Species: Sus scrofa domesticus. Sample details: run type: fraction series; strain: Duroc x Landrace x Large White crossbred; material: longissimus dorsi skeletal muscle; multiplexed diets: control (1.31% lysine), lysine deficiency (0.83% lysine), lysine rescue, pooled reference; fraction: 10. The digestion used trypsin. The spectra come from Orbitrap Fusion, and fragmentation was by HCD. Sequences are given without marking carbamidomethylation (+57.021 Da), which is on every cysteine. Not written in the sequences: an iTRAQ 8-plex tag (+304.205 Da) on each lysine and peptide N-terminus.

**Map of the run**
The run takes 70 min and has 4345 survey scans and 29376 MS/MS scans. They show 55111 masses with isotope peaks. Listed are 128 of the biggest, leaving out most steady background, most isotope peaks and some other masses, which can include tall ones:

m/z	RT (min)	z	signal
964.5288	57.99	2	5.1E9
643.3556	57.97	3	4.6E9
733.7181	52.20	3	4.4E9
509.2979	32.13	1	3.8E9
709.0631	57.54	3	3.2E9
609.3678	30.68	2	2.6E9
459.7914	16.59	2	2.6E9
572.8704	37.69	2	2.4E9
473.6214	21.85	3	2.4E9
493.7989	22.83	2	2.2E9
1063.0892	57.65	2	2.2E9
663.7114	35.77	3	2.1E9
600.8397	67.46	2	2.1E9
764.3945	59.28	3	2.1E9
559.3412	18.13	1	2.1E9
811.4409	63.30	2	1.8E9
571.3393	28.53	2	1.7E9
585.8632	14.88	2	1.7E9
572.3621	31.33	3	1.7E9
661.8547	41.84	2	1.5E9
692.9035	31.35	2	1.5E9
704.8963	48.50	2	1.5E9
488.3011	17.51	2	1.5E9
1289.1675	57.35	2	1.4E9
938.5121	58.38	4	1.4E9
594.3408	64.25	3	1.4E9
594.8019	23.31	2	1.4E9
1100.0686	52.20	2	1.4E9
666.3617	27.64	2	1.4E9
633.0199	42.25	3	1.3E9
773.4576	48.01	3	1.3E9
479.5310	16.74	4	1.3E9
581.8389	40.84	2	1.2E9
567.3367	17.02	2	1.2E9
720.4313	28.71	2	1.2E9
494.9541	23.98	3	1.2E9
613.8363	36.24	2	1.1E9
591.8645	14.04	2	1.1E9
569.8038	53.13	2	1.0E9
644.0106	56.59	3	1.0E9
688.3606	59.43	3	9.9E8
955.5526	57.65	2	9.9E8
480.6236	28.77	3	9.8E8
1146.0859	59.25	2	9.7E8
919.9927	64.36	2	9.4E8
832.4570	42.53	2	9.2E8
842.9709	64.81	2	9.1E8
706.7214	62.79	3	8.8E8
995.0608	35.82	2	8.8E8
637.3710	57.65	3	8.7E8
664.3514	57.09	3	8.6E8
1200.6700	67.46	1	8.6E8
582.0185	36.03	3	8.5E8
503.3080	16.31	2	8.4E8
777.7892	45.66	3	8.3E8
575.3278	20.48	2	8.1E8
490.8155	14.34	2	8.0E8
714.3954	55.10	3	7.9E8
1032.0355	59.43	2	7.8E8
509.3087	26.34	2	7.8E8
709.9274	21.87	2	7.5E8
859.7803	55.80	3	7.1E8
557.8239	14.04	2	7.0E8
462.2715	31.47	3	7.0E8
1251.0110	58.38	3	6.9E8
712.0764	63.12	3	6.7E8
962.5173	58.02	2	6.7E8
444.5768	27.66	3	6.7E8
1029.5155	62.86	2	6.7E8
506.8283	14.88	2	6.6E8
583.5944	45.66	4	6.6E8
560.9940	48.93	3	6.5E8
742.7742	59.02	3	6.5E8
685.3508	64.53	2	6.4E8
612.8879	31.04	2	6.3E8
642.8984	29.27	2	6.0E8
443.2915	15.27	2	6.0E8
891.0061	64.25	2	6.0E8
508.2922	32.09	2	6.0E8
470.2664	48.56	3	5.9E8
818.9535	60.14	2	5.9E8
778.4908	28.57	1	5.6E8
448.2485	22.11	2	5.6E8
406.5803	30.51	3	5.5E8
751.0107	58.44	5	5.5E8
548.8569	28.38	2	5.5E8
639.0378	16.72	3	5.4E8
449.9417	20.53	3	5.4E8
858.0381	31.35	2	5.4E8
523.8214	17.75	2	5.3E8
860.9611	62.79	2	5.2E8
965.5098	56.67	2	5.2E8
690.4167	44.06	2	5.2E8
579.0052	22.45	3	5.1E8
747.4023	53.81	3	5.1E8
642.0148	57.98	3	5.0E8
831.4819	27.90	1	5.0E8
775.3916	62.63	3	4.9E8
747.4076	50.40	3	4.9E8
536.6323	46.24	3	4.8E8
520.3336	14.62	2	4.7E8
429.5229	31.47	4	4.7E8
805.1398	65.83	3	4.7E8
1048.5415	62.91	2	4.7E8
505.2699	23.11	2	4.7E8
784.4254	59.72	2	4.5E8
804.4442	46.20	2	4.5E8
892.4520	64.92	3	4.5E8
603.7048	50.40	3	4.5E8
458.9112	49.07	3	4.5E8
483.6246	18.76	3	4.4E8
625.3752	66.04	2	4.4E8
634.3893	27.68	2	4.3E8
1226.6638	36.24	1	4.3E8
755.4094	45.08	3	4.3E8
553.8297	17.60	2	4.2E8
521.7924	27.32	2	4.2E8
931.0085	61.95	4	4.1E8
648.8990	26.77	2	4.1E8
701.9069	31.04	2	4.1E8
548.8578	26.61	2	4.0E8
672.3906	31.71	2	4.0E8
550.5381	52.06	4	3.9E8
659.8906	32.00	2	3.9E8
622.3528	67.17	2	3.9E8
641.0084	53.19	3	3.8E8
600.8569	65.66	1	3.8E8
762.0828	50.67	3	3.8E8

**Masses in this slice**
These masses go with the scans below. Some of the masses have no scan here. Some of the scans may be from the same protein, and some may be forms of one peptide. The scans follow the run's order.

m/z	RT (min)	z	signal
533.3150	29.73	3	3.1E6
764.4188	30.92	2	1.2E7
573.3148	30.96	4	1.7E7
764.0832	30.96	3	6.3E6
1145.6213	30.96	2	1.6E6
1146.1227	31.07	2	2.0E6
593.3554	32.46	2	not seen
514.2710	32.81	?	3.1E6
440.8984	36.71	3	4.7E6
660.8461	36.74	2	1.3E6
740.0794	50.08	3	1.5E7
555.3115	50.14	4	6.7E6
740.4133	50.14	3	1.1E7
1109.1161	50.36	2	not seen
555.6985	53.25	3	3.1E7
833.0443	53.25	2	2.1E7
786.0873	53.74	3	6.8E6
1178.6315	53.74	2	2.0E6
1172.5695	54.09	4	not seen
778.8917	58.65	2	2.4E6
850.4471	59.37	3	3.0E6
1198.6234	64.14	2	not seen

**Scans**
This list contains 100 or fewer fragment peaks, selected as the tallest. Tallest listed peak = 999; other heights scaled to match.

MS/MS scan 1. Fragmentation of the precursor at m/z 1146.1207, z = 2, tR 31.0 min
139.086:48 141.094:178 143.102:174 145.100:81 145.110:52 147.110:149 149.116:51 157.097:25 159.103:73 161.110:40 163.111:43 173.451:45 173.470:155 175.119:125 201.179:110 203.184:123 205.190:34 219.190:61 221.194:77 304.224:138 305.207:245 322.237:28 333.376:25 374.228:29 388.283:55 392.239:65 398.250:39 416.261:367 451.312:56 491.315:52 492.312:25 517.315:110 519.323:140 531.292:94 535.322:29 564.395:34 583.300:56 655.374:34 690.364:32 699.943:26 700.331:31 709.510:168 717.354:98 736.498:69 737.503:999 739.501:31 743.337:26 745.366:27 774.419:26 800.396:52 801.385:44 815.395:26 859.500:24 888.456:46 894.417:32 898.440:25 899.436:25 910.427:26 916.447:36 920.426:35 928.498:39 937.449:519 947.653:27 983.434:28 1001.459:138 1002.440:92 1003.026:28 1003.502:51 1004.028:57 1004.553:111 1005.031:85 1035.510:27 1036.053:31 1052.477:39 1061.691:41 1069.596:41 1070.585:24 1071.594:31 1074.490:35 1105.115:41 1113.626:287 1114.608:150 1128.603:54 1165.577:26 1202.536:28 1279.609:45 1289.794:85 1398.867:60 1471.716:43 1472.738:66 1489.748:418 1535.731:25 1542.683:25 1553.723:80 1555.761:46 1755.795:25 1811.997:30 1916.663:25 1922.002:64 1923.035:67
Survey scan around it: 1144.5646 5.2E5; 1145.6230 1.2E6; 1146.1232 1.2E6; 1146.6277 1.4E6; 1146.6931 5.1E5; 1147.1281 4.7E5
Marked peaks: y1+ (175.119), y3+ (416.261), y4+ (531.292), y6+ (717.354), y8+ (1001.459), y13+ (1553.723), b1+ (737.503), b3+ (947.653), b4+ (1061.691), b6+ (1289.794), y3-H2O+ (398.250), y6-NH3+ (700.331), y8-CH4SO+ (937.449), y8-H2O+ (983.434), y9-CH4SO+ (1052.477), y11-CH4SO+ (1279.609), y13-CH4SO+ (1489.748), y13-H2O+ (1535.731), a1+ (709.510), precursor-CH4SO++ (1113.626)
Top hit: KPLNIDHM[Oxidation]GEDQLR at M+1
Estimated confidence: 0.95
Also possible: none found
Protein: Troponin T, slow skeletal muscle (TNNT1, Q75ZZ6)

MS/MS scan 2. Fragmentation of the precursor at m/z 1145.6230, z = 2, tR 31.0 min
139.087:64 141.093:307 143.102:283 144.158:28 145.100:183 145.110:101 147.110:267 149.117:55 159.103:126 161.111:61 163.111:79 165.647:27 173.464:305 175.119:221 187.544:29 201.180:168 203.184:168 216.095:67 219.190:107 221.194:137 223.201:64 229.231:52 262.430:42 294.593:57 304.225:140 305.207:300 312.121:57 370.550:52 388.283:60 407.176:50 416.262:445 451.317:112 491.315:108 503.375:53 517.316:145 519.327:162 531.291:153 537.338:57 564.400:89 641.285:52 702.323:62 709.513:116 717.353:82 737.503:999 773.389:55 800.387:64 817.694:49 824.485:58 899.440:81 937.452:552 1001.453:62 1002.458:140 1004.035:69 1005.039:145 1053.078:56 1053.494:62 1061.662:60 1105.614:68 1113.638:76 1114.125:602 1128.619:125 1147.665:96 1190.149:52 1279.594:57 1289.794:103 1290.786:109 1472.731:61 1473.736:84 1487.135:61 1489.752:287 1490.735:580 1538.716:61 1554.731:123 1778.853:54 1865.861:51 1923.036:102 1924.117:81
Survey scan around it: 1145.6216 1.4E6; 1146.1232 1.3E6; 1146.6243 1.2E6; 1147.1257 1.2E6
Marked peaks: y1+ (175.119), y3+ (416.262), y4+ (531.291), y6+ (717.353), y8+ (1001.453), b1+ (737.503), b6+ (1289.794), y7-CH4SO+ (800.387), y8-CH4SO+ (937.452), a1+ (709.513), b6+ isotope (1290.786)
Top hit: KPLNIDHM[Oxidation]GEDQLR
Estimated confidence: 0.90
Also possible: none found
Protein: Troponin T, slow skeletal muscle (TNNT1, Q75ZZ6)

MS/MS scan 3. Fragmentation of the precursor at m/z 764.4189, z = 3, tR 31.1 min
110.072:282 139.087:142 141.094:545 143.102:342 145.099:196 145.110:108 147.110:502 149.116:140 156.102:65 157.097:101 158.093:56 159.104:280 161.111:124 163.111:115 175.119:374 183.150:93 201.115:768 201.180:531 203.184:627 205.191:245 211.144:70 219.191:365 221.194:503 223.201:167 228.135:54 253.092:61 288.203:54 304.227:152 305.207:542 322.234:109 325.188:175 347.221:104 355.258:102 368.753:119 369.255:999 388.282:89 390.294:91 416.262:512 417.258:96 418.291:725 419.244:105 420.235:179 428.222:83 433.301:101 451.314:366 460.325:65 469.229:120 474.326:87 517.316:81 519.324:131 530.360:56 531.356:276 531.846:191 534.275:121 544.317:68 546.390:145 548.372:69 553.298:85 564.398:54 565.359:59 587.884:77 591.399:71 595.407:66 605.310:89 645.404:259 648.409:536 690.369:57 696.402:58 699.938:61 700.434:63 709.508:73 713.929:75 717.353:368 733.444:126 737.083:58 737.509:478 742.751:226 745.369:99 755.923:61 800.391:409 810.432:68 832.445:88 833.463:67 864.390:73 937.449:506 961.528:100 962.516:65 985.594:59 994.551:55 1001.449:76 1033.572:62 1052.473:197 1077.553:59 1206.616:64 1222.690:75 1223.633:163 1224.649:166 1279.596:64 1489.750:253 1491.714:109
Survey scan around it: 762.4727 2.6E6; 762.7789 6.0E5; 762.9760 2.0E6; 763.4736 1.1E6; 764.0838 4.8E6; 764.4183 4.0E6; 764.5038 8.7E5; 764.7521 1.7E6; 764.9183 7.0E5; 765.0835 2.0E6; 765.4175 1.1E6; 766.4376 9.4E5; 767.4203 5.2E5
Marked peaks: y1+ (175.119), y2+ (288.203), y3+ (416.262), y6+ (717.353), y7+ (864.390), y8+ (1001.449), b1+ (737.509), b1++ (369.255), b3++ (474.326), b4++ (531.356), b5++ (587.884), b6++ (645.404), b7++ (713.929), y1-NH3+ (158.093), y7-CH4SO+ (800.391), y8-CH4SO+ (937.449), y9-CH4SO+ (1052.473), y11-CH4SO+ (1279.596), a1+ (709.508), precursor-CH4SO+++ (742.751), int. PLN (325.188), int. PLNID (553.298), H immonium (110.072)
Top hit: KPLNIDHM[Oxidation]GEDQLR at M+1
Estimated confidence: 0.99
Also possible: none found
Protein: Troponin T, slow skeletal muscle (TNNT1, Q75ZZ6)

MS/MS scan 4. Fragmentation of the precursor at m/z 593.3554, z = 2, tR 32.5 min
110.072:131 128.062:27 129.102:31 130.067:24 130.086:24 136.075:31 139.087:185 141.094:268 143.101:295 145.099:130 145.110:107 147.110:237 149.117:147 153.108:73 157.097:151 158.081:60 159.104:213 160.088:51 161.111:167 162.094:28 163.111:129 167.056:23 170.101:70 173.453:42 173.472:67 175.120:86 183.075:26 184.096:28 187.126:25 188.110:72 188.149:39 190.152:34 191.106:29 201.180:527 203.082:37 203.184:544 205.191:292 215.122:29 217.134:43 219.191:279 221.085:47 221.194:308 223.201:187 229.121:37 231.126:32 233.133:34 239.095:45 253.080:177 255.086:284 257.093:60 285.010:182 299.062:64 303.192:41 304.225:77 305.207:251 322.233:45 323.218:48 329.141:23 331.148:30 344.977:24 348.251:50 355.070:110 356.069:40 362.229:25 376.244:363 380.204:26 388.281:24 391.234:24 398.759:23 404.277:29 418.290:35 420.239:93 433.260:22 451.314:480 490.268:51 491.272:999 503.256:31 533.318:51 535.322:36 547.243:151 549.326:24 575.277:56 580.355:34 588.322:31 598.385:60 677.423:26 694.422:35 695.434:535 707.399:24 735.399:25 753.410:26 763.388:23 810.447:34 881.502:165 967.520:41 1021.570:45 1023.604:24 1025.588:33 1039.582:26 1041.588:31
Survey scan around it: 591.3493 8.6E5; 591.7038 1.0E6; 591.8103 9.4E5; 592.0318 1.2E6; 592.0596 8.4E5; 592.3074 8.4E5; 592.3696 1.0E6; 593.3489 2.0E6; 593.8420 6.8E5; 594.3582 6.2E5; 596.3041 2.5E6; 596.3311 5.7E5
Marked peaks: none
Top hit: no peptide assigned

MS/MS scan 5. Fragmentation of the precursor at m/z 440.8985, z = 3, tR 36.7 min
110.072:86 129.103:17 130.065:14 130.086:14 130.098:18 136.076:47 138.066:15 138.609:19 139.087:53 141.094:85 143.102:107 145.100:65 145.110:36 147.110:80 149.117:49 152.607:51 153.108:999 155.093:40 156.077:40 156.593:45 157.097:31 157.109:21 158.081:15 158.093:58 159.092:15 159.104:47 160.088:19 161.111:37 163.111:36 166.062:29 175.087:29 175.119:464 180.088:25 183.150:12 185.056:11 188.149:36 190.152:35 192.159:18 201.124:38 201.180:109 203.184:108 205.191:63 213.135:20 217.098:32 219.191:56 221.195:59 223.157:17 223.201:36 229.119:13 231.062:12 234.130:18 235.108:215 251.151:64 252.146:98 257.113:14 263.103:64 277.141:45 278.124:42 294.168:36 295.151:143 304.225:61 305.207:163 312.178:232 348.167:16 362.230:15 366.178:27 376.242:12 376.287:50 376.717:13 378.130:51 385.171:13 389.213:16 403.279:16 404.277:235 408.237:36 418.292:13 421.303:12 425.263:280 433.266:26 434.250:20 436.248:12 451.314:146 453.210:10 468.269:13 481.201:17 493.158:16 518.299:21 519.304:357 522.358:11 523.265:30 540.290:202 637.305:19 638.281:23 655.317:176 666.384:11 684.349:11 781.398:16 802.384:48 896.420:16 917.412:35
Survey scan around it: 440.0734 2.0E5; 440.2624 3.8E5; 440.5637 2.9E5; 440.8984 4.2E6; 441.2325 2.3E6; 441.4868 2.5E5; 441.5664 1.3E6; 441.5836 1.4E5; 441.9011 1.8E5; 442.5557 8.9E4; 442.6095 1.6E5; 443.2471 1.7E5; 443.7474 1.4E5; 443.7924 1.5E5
Marked peaks: y1+ (175.119), y2+ (312.178), y2++ (156.593), y3+ (425.263), y3++ (213.135), y4+ (540.290), y5+ (655.317), y6+ (802.384), y7+ (917.412), b2+ (519.304), b4+ (781.398), y1-H2O+ (157.109), y1-NH3+ (158.093), y2-H2O+ (294.168), y2-NH3+ (295.151), y3-NH3+ (408.237), y4-NH3+ (523.265), y5-H2O+ (637.305), a1+ (376.287), int. DIH (366.178), int. DFD (378.130), int. DDIH (481.201), int. DFDD (493.158), H immonium (110.072)
Top hit: VDFDDIHR
Estimated confidence: 0.99
Also possible: none found
Protein: Troponin T, slow skeletal muscle (TNNT1, Q75ZZ6)

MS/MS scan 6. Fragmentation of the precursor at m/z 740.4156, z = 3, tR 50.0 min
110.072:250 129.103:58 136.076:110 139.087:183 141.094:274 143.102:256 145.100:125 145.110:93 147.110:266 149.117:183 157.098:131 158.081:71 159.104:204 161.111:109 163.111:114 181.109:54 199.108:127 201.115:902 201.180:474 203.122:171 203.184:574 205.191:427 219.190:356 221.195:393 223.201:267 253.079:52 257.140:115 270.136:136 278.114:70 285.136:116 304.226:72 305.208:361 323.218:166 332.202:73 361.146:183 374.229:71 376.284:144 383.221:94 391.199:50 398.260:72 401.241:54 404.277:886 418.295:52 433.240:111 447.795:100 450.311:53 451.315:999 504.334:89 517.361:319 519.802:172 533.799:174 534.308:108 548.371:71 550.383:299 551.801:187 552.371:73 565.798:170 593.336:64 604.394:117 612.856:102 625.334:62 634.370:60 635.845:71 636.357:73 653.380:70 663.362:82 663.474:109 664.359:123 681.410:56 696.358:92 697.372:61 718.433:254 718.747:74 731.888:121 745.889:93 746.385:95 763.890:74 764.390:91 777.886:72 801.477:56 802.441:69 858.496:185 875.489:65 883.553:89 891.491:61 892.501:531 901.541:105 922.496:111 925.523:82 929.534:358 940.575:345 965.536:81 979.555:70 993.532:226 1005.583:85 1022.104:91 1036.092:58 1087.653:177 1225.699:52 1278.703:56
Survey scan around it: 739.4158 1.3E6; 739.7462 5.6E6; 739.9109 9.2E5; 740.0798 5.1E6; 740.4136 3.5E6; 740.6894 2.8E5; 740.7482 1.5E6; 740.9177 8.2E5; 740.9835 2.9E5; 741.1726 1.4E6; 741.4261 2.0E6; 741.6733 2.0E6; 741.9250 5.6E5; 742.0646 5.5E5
Marked peaks: y1+ (451.315), y2+ (550.383), y3+ (663.474), y5+ (883.553), y6+ (940.575), y7+ (1087.653), y8++ (612.856), b1+ (404.277), b2+ (517.361), b3+ (604.394), b4+ (718.433), b6+ (922.496), b7+ (993.532), b8++ (565.798), b11++ (696.358), b12++ (777.886), y9-NH3+ (1278.703), b5-CH4SO+ (801.477), b6-CH4SO+ (858.496), b7-CH4SO+ (929.534), a1+ (376.284), a7+ (965.536), int. GGY (278.114), int. GGYL (391.199), H immonium (110.072), Y immonium (136.076)
Top hit: VLSNM[Oxidation]GAHFGGYLVK at M+2
Estimated confidence: 0.99
Also possible: none found
Protein: Troponin T, slow skeletal muscle (TNNT1, Q75ZZ6)

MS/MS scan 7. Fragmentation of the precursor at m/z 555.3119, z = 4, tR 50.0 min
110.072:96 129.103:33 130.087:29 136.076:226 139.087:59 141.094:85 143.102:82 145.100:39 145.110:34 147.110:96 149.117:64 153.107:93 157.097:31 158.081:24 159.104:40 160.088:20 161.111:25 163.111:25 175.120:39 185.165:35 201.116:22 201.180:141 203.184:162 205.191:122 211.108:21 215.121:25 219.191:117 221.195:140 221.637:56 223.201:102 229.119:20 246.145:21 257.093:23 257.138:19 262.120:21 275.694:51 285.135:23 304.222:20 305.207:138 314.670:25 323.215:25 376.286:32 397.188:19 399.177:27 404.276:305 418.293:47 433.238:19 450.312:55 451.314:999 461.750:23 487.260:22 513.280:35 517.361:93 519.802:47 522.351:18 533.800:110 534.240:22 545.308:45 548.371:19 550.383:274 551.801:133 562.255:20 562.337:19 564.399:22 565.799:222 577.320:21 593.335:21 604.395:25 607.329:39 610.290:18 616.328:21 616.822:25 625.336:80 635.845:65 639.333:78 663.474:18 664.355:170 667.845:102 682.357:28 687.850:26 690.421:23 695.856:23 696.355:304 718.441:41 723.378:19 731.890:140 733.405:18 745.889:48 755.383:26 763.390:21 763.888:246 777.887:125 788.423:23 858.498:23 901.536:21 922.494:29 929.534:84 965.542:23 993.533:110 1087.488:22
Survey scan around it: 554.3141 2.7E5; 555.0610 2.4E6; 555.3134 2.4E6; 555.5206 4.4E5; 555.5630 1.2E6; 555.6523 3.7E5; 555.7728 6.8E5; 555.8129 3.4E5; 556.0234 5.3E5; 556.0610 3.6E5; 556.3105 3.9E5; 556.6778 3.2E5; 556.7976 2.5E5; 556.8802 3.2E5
Marked peaks: y1+ (451.314), y2+ (550.383), y2++ (275.694), y3+ (663.474), b1+ (404.276), b2+ (517.361), b3+ (604.395), b4+ (718.441), b6+ (922.494), b7+ (993.533), b8++ (565.799), b9++ (639.333), b10++ (667.845), b11++ (696.355), b12++ (777.887), b6-CH4SO+ (858.498), b7-CH4SO+ (929.534), b11-NH3++ (687.850), a1+ (376.286), a7+ (965.542), int. HF-CO (257.138), int. FGG (262.120), int. HF (285.135), int. HFGG (399.177), H immonium (110.072), Y immonium (136.076)
Top hit: VLSNM[Oxidation]GAHFGGYLVK at M+1
Estimated confidence: 0.99
Also possible: none found
Protein: Troponin T, slow skeletal muscle (TNNT1, Q75ZZ6)

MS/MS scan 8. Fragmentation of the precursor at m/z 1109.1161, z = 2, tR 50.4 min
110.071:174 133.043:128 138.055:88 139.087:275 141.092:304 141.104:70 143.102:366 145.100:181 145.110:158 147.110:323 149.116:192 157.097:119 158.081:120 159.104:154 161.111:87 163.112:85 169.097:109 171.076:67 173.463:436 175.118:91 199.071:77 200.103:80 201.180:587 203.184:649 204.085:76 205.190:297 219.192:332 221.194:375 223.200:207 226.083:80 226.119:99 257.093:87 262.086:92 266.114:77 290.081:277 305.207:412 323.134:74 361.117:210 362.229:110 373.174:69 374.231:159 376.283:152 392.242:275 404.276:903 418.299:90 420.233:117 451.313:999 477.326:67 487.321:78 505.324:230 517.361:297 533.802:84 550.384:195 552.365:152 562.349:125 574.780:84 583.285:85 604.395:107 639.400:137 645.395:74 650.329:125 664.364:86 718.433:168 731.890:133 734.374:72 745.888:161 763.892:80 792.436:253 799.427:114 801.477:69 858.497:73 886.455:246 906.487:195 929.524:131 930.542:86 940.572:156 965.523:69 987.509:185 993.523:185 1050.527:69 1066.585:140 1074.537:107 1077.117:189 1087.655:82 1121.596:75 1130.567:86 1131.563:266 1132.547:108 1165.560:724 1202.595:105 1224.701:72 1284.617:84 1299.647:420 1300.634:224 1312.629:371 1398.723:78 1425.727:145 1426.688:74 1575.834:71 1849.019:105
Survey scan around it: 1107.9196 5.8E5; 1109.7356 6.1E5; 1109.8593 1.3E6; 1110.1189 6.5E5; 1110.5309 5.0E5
Marked peaks: y1+ (451.313), y2+ (550.384), y6+ (940.572), y7+ (1087.655), y8+ (1224.701), b1+ (404.276), b2+ (517.361), b3+ (604.395), b4+ (718.433), b7+ (993.523), b8+ (1130.567), b5-CH4SO+ (801.477), b6-CH4SO+ (858.497), b7-CH4SO+ (929.524), b8-CH4SO+ (1066.585), a1+ (376.283), precursor-CH4SO++ (1077.117), H immonium (110.071)
Top hit: VLSNM[Oxidation]GAHFGGYLVK
Estimated confidence: 0.99
Also possible: none found
Protein: Troponin T, slow skeletal muscle (TNNT1, Q75ZZ6)

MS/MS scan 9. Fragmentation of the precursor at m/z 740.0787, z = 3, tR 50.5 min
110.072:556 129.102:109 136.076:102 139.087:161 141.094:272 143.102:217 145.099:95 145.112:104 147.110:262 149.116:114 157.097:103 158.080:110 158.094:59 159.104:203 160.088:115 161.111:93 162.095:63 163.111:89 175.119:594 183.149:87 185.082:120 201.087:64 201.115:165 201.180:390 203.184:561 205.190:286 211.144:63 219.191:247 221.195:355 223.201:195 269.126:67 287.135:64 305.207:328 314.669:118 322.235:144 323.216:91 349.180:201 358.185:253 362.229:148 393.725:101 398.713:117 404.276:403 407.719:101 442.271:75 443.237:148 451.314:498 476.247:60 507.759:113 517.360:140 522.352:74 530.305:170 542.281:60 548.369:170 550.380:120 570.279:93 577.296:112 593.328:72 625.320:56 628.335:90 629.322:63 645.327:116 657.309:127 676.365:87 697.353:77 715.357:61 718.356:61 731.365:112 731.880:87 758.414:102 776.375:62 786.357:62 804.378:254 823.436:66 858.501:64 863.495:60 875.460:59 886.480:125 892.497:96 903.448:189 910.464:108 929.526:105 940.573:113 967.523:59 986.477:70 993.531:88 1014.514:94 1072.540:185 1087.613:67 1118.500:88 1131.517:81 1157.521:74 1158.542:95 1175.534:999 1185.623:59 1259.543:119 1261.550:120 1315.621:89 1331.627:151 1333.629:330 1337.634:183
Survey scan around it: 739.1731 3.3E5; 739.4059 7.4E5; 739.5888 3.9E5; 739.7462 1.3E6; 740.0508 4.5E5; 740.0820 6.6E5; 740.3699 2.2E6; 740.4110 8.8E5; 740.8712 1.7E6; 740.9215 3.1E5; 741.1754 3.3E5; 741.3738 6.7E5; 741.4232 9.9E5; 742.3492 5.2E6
Marked peaks: y1+ (451.314), y2+ (550.380), y5++ (442.271), y6+ (940.573), b1+ (404.276), b2+ (517.360), b7+ (993.531), b7-CH4SO+ (929.526), H immonium (110.072), Y immonium (136.076), whole tag (305.207)
Top hit: VLSNM[Oxidation]GAHFGGYLVK at M+1
Estimated confidence: 0.45
Also possible: something unlisted (confidence 0.55)
Protein: Troponin T, slow skeletal muscle (TNNT1, Q75ZZ6), if the peptide is right

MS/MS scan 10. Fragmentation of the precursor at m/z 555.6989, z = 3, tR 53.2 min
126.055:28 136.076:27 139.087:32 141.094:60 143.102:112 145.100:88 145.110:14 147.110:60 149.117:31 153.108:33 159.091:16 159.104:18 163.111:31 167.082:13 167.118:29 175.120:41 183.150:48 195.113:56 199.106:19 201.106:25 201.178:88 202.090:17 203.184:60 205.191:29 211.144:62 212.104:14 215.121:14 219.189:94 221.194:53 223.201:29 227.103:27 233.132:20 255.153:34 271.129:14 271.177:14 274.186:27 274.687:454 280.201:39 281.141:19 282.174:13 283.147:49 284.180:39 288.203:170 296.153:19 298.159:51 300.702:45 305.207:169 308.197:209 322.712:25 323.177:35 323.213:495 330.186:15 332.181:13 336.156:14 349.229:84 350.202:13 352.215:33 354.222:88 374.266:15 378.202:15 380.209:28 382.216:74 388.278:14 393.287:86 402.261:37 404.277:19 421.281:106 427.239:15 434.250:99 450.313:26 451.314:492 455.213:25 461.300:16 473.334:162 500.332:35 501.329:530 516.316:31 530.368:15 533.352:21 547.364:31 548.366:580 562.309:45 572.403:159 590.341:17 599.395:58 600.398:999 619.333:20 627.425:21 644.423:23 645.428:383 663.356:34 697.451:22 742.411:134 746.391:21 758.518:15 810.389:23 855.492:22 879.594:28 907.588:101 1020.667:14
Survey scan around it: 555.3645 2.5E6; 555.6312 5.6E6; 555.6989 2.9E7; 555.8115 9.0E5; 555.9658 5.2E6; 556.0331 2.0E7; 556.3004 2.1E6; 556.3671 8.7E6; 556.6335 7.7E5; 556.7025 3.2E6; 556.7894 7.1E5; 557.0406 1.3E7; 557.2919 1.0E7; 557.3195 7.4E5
Marked peaks: y1+ (451.314), y2+ (548.366), y2++ (274.687), y3++ (323.213), y7++ (533.352), b1+ (402.261), b2+ (501.329), b3+ (600.398), b4+ (697.451), b6+ (907.588), b7+ (1020.667), a1+ (374.266), a2+ (473.334), a3+ (572.403), a6+ (879.594), int. PP-CO (167.118), int. PL-CO (183.150), int. PP (195.113), int. PL (211.144), int. PPL (308.197)
Top hit: PVVPPLIPPK
Estimated confidence: 0.99
Also possible: none found
Protein: Troponin T, slow skeletal muscle (TNNT1, Q75ZZ6)

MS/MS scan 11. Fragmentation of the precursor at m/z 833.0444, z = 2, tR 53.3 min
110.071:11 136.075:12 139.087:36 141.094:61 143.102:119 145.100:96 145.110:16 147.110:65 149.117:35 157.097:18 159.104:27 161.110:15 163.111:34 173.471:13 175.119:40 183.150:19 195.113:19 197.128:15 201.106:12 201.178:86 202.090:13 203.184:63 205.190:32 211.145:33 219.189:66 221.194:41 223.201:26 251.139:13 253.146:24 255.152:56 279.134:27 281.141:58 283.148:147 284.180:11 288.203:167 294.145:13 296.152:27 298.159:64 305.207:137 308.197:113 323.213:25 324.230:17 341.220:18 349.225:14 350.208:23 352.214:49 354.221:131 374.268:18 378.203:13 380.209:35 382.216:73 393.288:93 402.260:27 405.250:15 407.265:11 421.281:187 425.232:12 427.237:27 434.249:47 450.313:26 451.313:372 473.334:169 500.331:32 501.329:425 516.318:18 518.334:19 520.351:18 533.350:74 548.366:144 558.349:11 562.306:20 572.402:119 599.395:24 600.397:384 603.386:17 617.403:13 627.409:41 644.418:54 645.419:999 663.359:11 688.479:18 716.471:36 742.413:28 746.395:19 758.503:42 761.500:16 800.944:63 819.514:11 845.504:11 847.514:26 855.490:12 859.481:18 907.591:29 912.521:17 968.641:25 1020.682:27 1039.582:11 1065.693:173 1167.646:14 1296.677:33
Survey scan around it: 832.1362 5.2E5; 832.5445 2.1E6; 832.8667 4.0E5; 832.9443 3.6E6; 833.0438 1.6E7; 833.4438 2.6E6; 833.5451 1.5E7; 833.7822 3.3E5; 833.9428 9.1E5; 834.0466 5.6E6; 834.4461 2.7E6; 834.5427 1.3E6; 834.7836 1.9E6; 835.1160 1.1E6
The same neutral mass as scan 10, in a different charge state and at about the same time. Recurring here: that scan's b1+, b2+, b3+, b6+, b7+, y1+, y2+ and y7++.
Marked peaks: y1+ (451.313), y2+ (548.366), y3+ (645.419), y4+ (758.503), y6+ (968.641), y7+ (1065.693), y7++ (533.350), b1+ (402.260), b2+ (501.329), b3+ (600.397), b6+ (907.591), b7+ (1020.682), y3-H2O+ (627.409), a1+ (374.268), a2+ (473.334), a3+ (572.402), int. PL-CO (183.150), int. PP (195.113), int. VP (197.128), int. PL (211.145), int. PPL (308.197), int. VPPL (407.265), int. PPLI (421.281), int. PPLIP (518.334)
Top hit: PVVPPLIPPK
Estimated confidence: 0.99
Also possible: none found
Protein: Troponin T, slow skeletal muscle (TNNT1, Q75ZZ6)

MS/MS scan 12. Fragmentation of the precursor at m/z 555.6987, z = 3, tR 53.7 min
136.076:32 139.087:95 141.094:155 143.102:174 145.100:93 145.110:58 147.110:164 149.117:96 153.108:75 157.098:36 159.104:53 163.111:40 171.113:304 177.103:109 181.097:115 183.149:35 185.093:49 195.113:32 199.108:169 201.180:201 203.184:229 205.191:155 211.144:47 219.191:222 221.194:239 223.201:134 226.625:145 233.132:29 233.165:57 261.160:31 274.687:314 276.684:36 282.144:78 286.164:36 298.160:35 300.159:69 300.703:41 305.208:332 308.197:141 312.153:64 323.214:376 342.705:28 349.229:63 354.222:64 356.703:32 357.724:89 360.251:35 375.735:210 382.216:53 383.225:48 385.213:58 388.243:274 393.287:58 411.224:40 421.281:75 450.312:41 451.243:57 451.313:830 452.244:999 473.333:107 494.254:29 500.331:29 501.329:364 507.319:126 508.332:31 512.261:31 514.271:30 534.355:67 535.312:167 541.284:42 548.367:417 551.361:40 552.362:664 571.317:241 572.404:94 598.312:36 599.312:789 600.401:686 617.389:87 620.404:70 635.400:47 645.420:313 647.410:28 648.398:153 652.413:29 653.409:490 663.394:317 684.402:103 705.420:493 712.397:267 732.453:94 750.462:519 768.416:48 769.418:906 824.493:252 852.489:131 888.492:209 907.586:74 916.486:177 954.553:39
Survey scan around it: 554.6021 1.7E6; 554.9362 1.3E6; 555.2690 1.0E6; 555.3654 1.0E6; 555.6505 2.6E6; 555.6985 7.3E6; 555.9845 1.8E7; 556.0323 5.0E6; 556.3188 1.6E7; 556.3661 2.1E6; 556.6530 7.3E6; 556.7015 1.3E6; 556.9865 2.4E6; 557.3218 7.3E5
The same neutral mass as scan 11, at another charge and at about the same time. The peaks in common include that scan's b2+, b3+, b6+, y1+, y2+ and y3+.
Marked peaks: y1+ (451.313), y2+ (548.367), y2++ (274.687), y3+ (645.420), y3++ (323.214), b2+ (501.329), b3+ (600.401), b6+ (907.586), a2+ (473.333), a3+ (572.404), int. PPL (308.197), int. PPLI (421.281)
Top hit: PVVPPLIPPK
Estimated confidence: 0.98
Also possible: none found
Protein: Troponin T, slow skeletal muscle (TNNT1, Q75ZZ6)

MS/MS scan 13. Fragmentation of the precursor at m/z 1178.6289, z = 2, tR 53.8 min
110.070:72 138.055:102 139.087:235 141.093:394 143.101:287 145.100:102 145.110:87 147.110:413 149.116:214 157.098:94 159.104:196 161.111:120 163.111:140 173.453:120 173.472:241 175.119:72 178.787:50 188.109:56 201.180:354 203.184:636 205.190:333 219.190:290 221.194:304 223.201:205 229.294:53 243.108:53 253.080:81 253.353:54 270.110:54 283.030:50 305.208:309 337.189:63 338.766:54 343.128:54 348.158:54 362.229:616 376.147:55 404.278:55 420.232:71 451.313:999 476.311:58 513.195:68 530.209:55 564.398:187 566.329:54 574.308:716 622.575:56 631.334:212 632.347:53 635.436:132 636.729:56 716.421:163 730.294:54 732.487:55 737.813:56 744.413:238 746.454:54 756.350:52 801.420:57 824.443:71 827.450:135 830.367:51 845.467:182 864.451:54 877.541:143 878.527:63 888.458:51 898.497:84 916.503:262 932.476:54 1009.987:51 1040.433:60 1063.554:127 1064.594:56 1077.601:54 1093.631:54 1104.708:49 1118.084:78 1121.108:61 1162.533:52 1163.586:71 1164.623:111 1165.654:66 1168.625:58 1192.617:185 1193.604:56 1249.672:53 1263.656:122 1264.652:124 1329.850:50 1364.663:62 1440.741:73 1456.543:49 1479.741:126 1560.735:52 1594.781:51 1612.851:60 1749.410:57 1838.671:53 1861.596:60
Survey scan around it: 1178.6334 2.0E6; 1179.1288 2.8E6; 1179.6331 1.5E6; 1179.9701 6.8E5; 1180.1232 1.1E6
Marked peaks: y1+ (451.313), y2+ (564.398), y3+ (635.436), y5+ (877.541), y7+ (1093.631), y10+ (1440.741), y12+ (1612.851), b1+ (362.229), b3+ (574.308), b4+ (631.334), b5+ (744.413), b6+ (845.467), b7+ (916.503), b8+ (1063.554), b9+ (1192.617), b10+ (1263.656), b12+ (1479.741), b6-H2O+ (827.450), b7-H2O+ (898.497), a5+ (716.421), a9+ (1164.623), int. PDG (270.110), b10+ isotope (1264.652)
Top hit: GPDGLTAFEATDNQAIK
Estimated confidence: 0.99
Also possible: none found
Protein: Myotrophin (MTPN, A0A4X1VQE1)

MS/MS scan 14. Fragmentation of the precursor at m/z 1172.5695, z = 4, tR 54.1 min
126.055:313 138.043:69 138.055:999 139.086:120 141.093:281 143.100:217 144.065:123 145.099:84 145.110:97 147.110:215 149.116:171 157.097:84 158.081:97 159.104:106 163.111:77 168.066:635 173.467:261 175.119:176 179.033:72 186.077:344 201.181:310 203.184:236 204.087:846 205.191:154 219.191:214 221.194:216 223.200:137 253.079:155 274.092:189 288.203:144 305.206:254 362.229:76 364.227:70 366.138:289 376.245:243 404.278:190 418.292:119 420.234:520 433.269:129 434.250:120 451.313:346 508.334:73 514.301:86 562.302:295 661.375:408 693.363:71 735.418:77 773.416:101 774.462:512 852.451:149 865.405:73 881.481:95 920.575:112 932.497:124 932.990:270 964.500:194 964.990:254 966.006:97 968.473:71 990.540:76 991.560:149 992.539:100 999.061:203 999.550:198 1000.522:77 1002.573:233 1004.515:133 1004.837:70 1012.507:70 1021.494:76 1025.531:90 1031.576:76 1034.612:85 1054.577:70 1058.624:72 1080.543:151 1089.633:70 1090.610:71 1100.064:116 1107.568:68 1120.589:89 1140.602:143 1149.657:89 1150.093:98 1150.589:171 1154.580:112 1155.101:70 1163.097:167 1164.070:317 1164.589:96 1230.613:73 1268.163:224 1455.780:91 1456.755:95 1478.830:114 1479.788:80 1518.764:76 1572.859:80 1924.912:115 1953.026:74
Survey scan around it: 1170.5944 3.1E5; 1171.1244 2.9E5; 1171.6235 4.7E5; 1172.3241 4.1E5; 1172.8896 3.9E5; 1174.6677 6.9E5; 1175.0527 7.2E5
Marked peaks: none
Top hit: not identified

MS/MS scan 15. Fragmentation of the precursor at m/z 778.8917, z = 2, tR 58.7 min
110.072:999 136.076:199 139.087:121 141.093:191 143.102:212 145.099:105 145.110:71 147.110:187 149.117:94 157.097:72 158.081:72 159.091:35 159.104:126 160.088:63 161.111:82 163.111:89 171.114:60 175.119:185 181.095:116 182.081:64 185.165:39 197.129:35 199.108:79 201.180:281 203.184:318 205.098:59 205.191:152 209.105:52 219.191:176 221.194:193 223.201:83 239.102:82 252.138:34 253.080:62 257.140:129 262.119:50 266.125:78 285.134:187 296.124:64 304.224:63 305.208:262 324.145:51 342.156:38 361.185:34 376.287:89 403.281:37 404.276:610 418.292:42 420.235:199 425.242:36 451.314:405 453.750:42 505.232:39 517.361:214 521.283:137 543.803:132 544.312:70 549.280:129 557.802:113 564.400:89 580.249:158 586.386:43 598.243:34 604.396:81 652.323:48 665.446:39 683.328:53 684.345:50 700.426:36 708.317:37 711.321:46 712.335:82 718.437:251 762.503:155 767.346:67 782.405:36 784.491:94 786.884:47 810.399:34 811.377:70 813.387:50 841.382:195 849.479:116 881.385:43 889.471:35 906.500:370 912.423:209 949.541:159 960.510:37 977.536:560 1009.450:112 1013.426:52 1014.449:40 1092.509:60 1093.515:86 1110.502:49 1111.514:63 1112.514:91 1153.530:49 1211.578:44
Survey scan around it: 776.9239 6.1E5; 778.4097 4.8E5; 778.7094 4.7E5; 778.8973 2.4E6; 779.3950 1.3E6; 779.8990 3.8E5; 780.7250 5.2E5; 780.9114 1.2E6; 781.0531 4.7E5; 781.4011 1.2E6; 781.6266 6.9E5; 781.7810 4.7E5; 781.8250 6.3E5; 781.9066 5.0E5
Compared with scan 8, the neutral mass is about 660.45 Da lighter. Recurring here: scan 8's b1+, b2+, b3+ and b4+.
Marked peaks: y1+ (182.081), y2+ (239.102), y3+ (296.124), y5+ (580.249), y7+ (708.317), b1+ (404.276), b2+ (517.361), b3+ (604.396), b4+ (718.437), b5+ (849.479), b6+ (906.500), b7+ (977.536), b8++ (557.802), b3-H2O+ (586.386), b4-H2O+ (700.426), b6-NH3+ (889.471), b7-NH3+ (960.510), a1+ (376.287), a7+ (949.541), int. FGG (262.119), int. GAH (266.125), int. HFG (342.156), H immonium (110.072), Y immonium (136.076)
Top hit: VLSNMGAHFGGY
Estimated confidence: 0.99
Also possible: none found
Protein: Troponin T, slow skeletal muscle (TNNT1, Q75ZZ6)

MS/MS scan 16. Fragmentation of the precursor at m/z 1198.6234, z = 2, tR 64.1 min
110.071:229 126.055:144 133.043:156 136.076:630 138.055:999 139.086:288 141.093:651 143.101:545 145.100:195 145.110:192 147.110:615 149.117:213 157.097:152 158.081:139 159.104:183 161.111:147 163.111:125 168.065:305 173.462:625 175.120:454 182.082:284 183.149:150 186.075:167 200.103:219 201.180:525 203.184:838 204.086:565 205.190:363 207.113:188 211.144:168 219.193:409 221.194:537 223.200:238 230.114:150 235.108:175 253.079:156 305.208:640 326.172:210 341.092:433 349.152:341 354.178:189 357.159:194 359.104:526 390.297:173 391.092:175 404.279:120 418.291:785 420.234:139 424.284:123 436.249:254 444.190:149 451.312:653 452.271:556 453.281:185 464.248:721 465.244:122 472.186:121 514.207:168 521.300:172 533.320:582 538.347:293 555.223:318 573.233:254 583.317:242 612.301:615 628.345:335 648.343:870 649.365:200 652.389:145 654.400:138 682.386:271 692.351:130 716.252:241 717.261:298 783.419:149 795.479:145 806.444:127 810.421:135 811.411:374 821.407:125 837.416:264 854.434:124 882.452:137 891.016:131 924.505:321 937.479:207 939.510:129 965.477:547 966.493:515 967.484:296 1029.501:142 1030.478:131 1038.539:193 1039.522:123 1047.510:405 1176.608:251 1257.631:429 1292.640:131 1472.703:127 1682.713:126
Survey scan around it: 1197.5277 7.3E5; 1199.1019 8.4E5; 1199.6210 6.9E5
Marked peaks: y1+ (175.120), y4+ (464.248), y6+ (692.351), y7+ (821.407), y9+ (1047.510), y11+ (1257.631), y13+ (1472.703), b1+ (418.291), b2+ (533.320), b3+ (648.343), b4+ (811.411), b5+ (924.505), b6+ (1038.539), y9-H2O+ (1029.501), y9-NH3+ (1030.478), a1+ (390.297), a4+ (783.419), Y immonium (136.076)
Top hit: LDDYLNTPLPEEIDTSTR
Estimated confidence: 0.90
Also possible: none found
Protein: Chloride intracellular channel protein (CLIC5, A0A5G2Q7W2)

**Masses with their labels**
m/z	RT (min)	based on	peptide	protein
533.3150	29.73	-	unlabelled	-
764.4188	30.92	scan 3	KPLNIDHM[Oxidation]GEDQLR at M+1	TNNT1
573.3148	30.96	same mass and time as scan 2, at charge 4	KPLNIDHM[Oxidation]GEDQLR	TNNT1
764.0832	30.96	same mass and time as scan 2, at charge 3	KPLNIDHM[Oxidation]GEDQLR	TNNT1
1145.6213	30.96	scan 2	KPLNIDHM[Oxidation]GEDQLR	TNNT1
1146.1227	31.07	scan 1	KPLNIDHM[Oxidation]GEDQLR at M+1	TNNT1
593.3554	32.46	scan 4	unlabelled	-
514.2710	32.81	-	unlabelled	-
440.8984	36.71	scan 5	VDFDDIHR	TNNT1
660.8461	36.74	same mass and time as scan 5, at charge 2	VDFDDIHR	TNNT1
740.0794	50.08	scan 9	VLSNM[Oxidation]GAHFGGYLVK at M+1 (only a guess)	TNNT1, if the peptide is right
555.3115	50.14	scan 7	VLSNM[Oxidation]GAHFGGYLVK at M+1	TNNT1
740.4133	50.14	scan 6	VLSNM[Oxidation]GAHFGGYLVK at M+2	TNNT1
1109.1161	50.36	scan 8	VLSNM[Oxidation]GAHFGGYLVK	TNNT1
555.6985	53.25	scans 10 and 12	PVVPPLIPPK	TNNT1
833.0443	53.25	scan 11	PVVPPLIPPK	TNNT1
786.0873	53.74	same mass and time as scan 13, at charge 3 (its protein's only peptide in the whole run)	GPDGLTAFEATDNQAIK	MTPN (rests on one peptide)
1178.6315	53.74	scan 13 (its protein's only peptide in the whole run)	GPDGLTAFEATDNQAIK	MTPN (rests on one peptide)
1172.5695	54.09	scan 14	unlabelled	-
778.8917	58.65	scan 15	VLSNMGAHFGGY	TNNT1
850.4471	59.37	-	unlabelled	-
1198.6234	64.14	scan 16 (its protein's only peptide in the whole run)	LDDYLNTPLPEEIDTSTR	CLIC5 (rests on one peptide)

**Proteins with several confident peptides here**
- Scans 1, 2, 3, 5, 6, 7, 8, 10, 11, 12 and 15: 5 peptides of Troponin T, slow skeletal muscle (TNNT1, Q75ZZ6). These scans cover residues 45-54, 61-68, 153-167 and 191-204 of its 262 residues. Scan 9 may belong here too.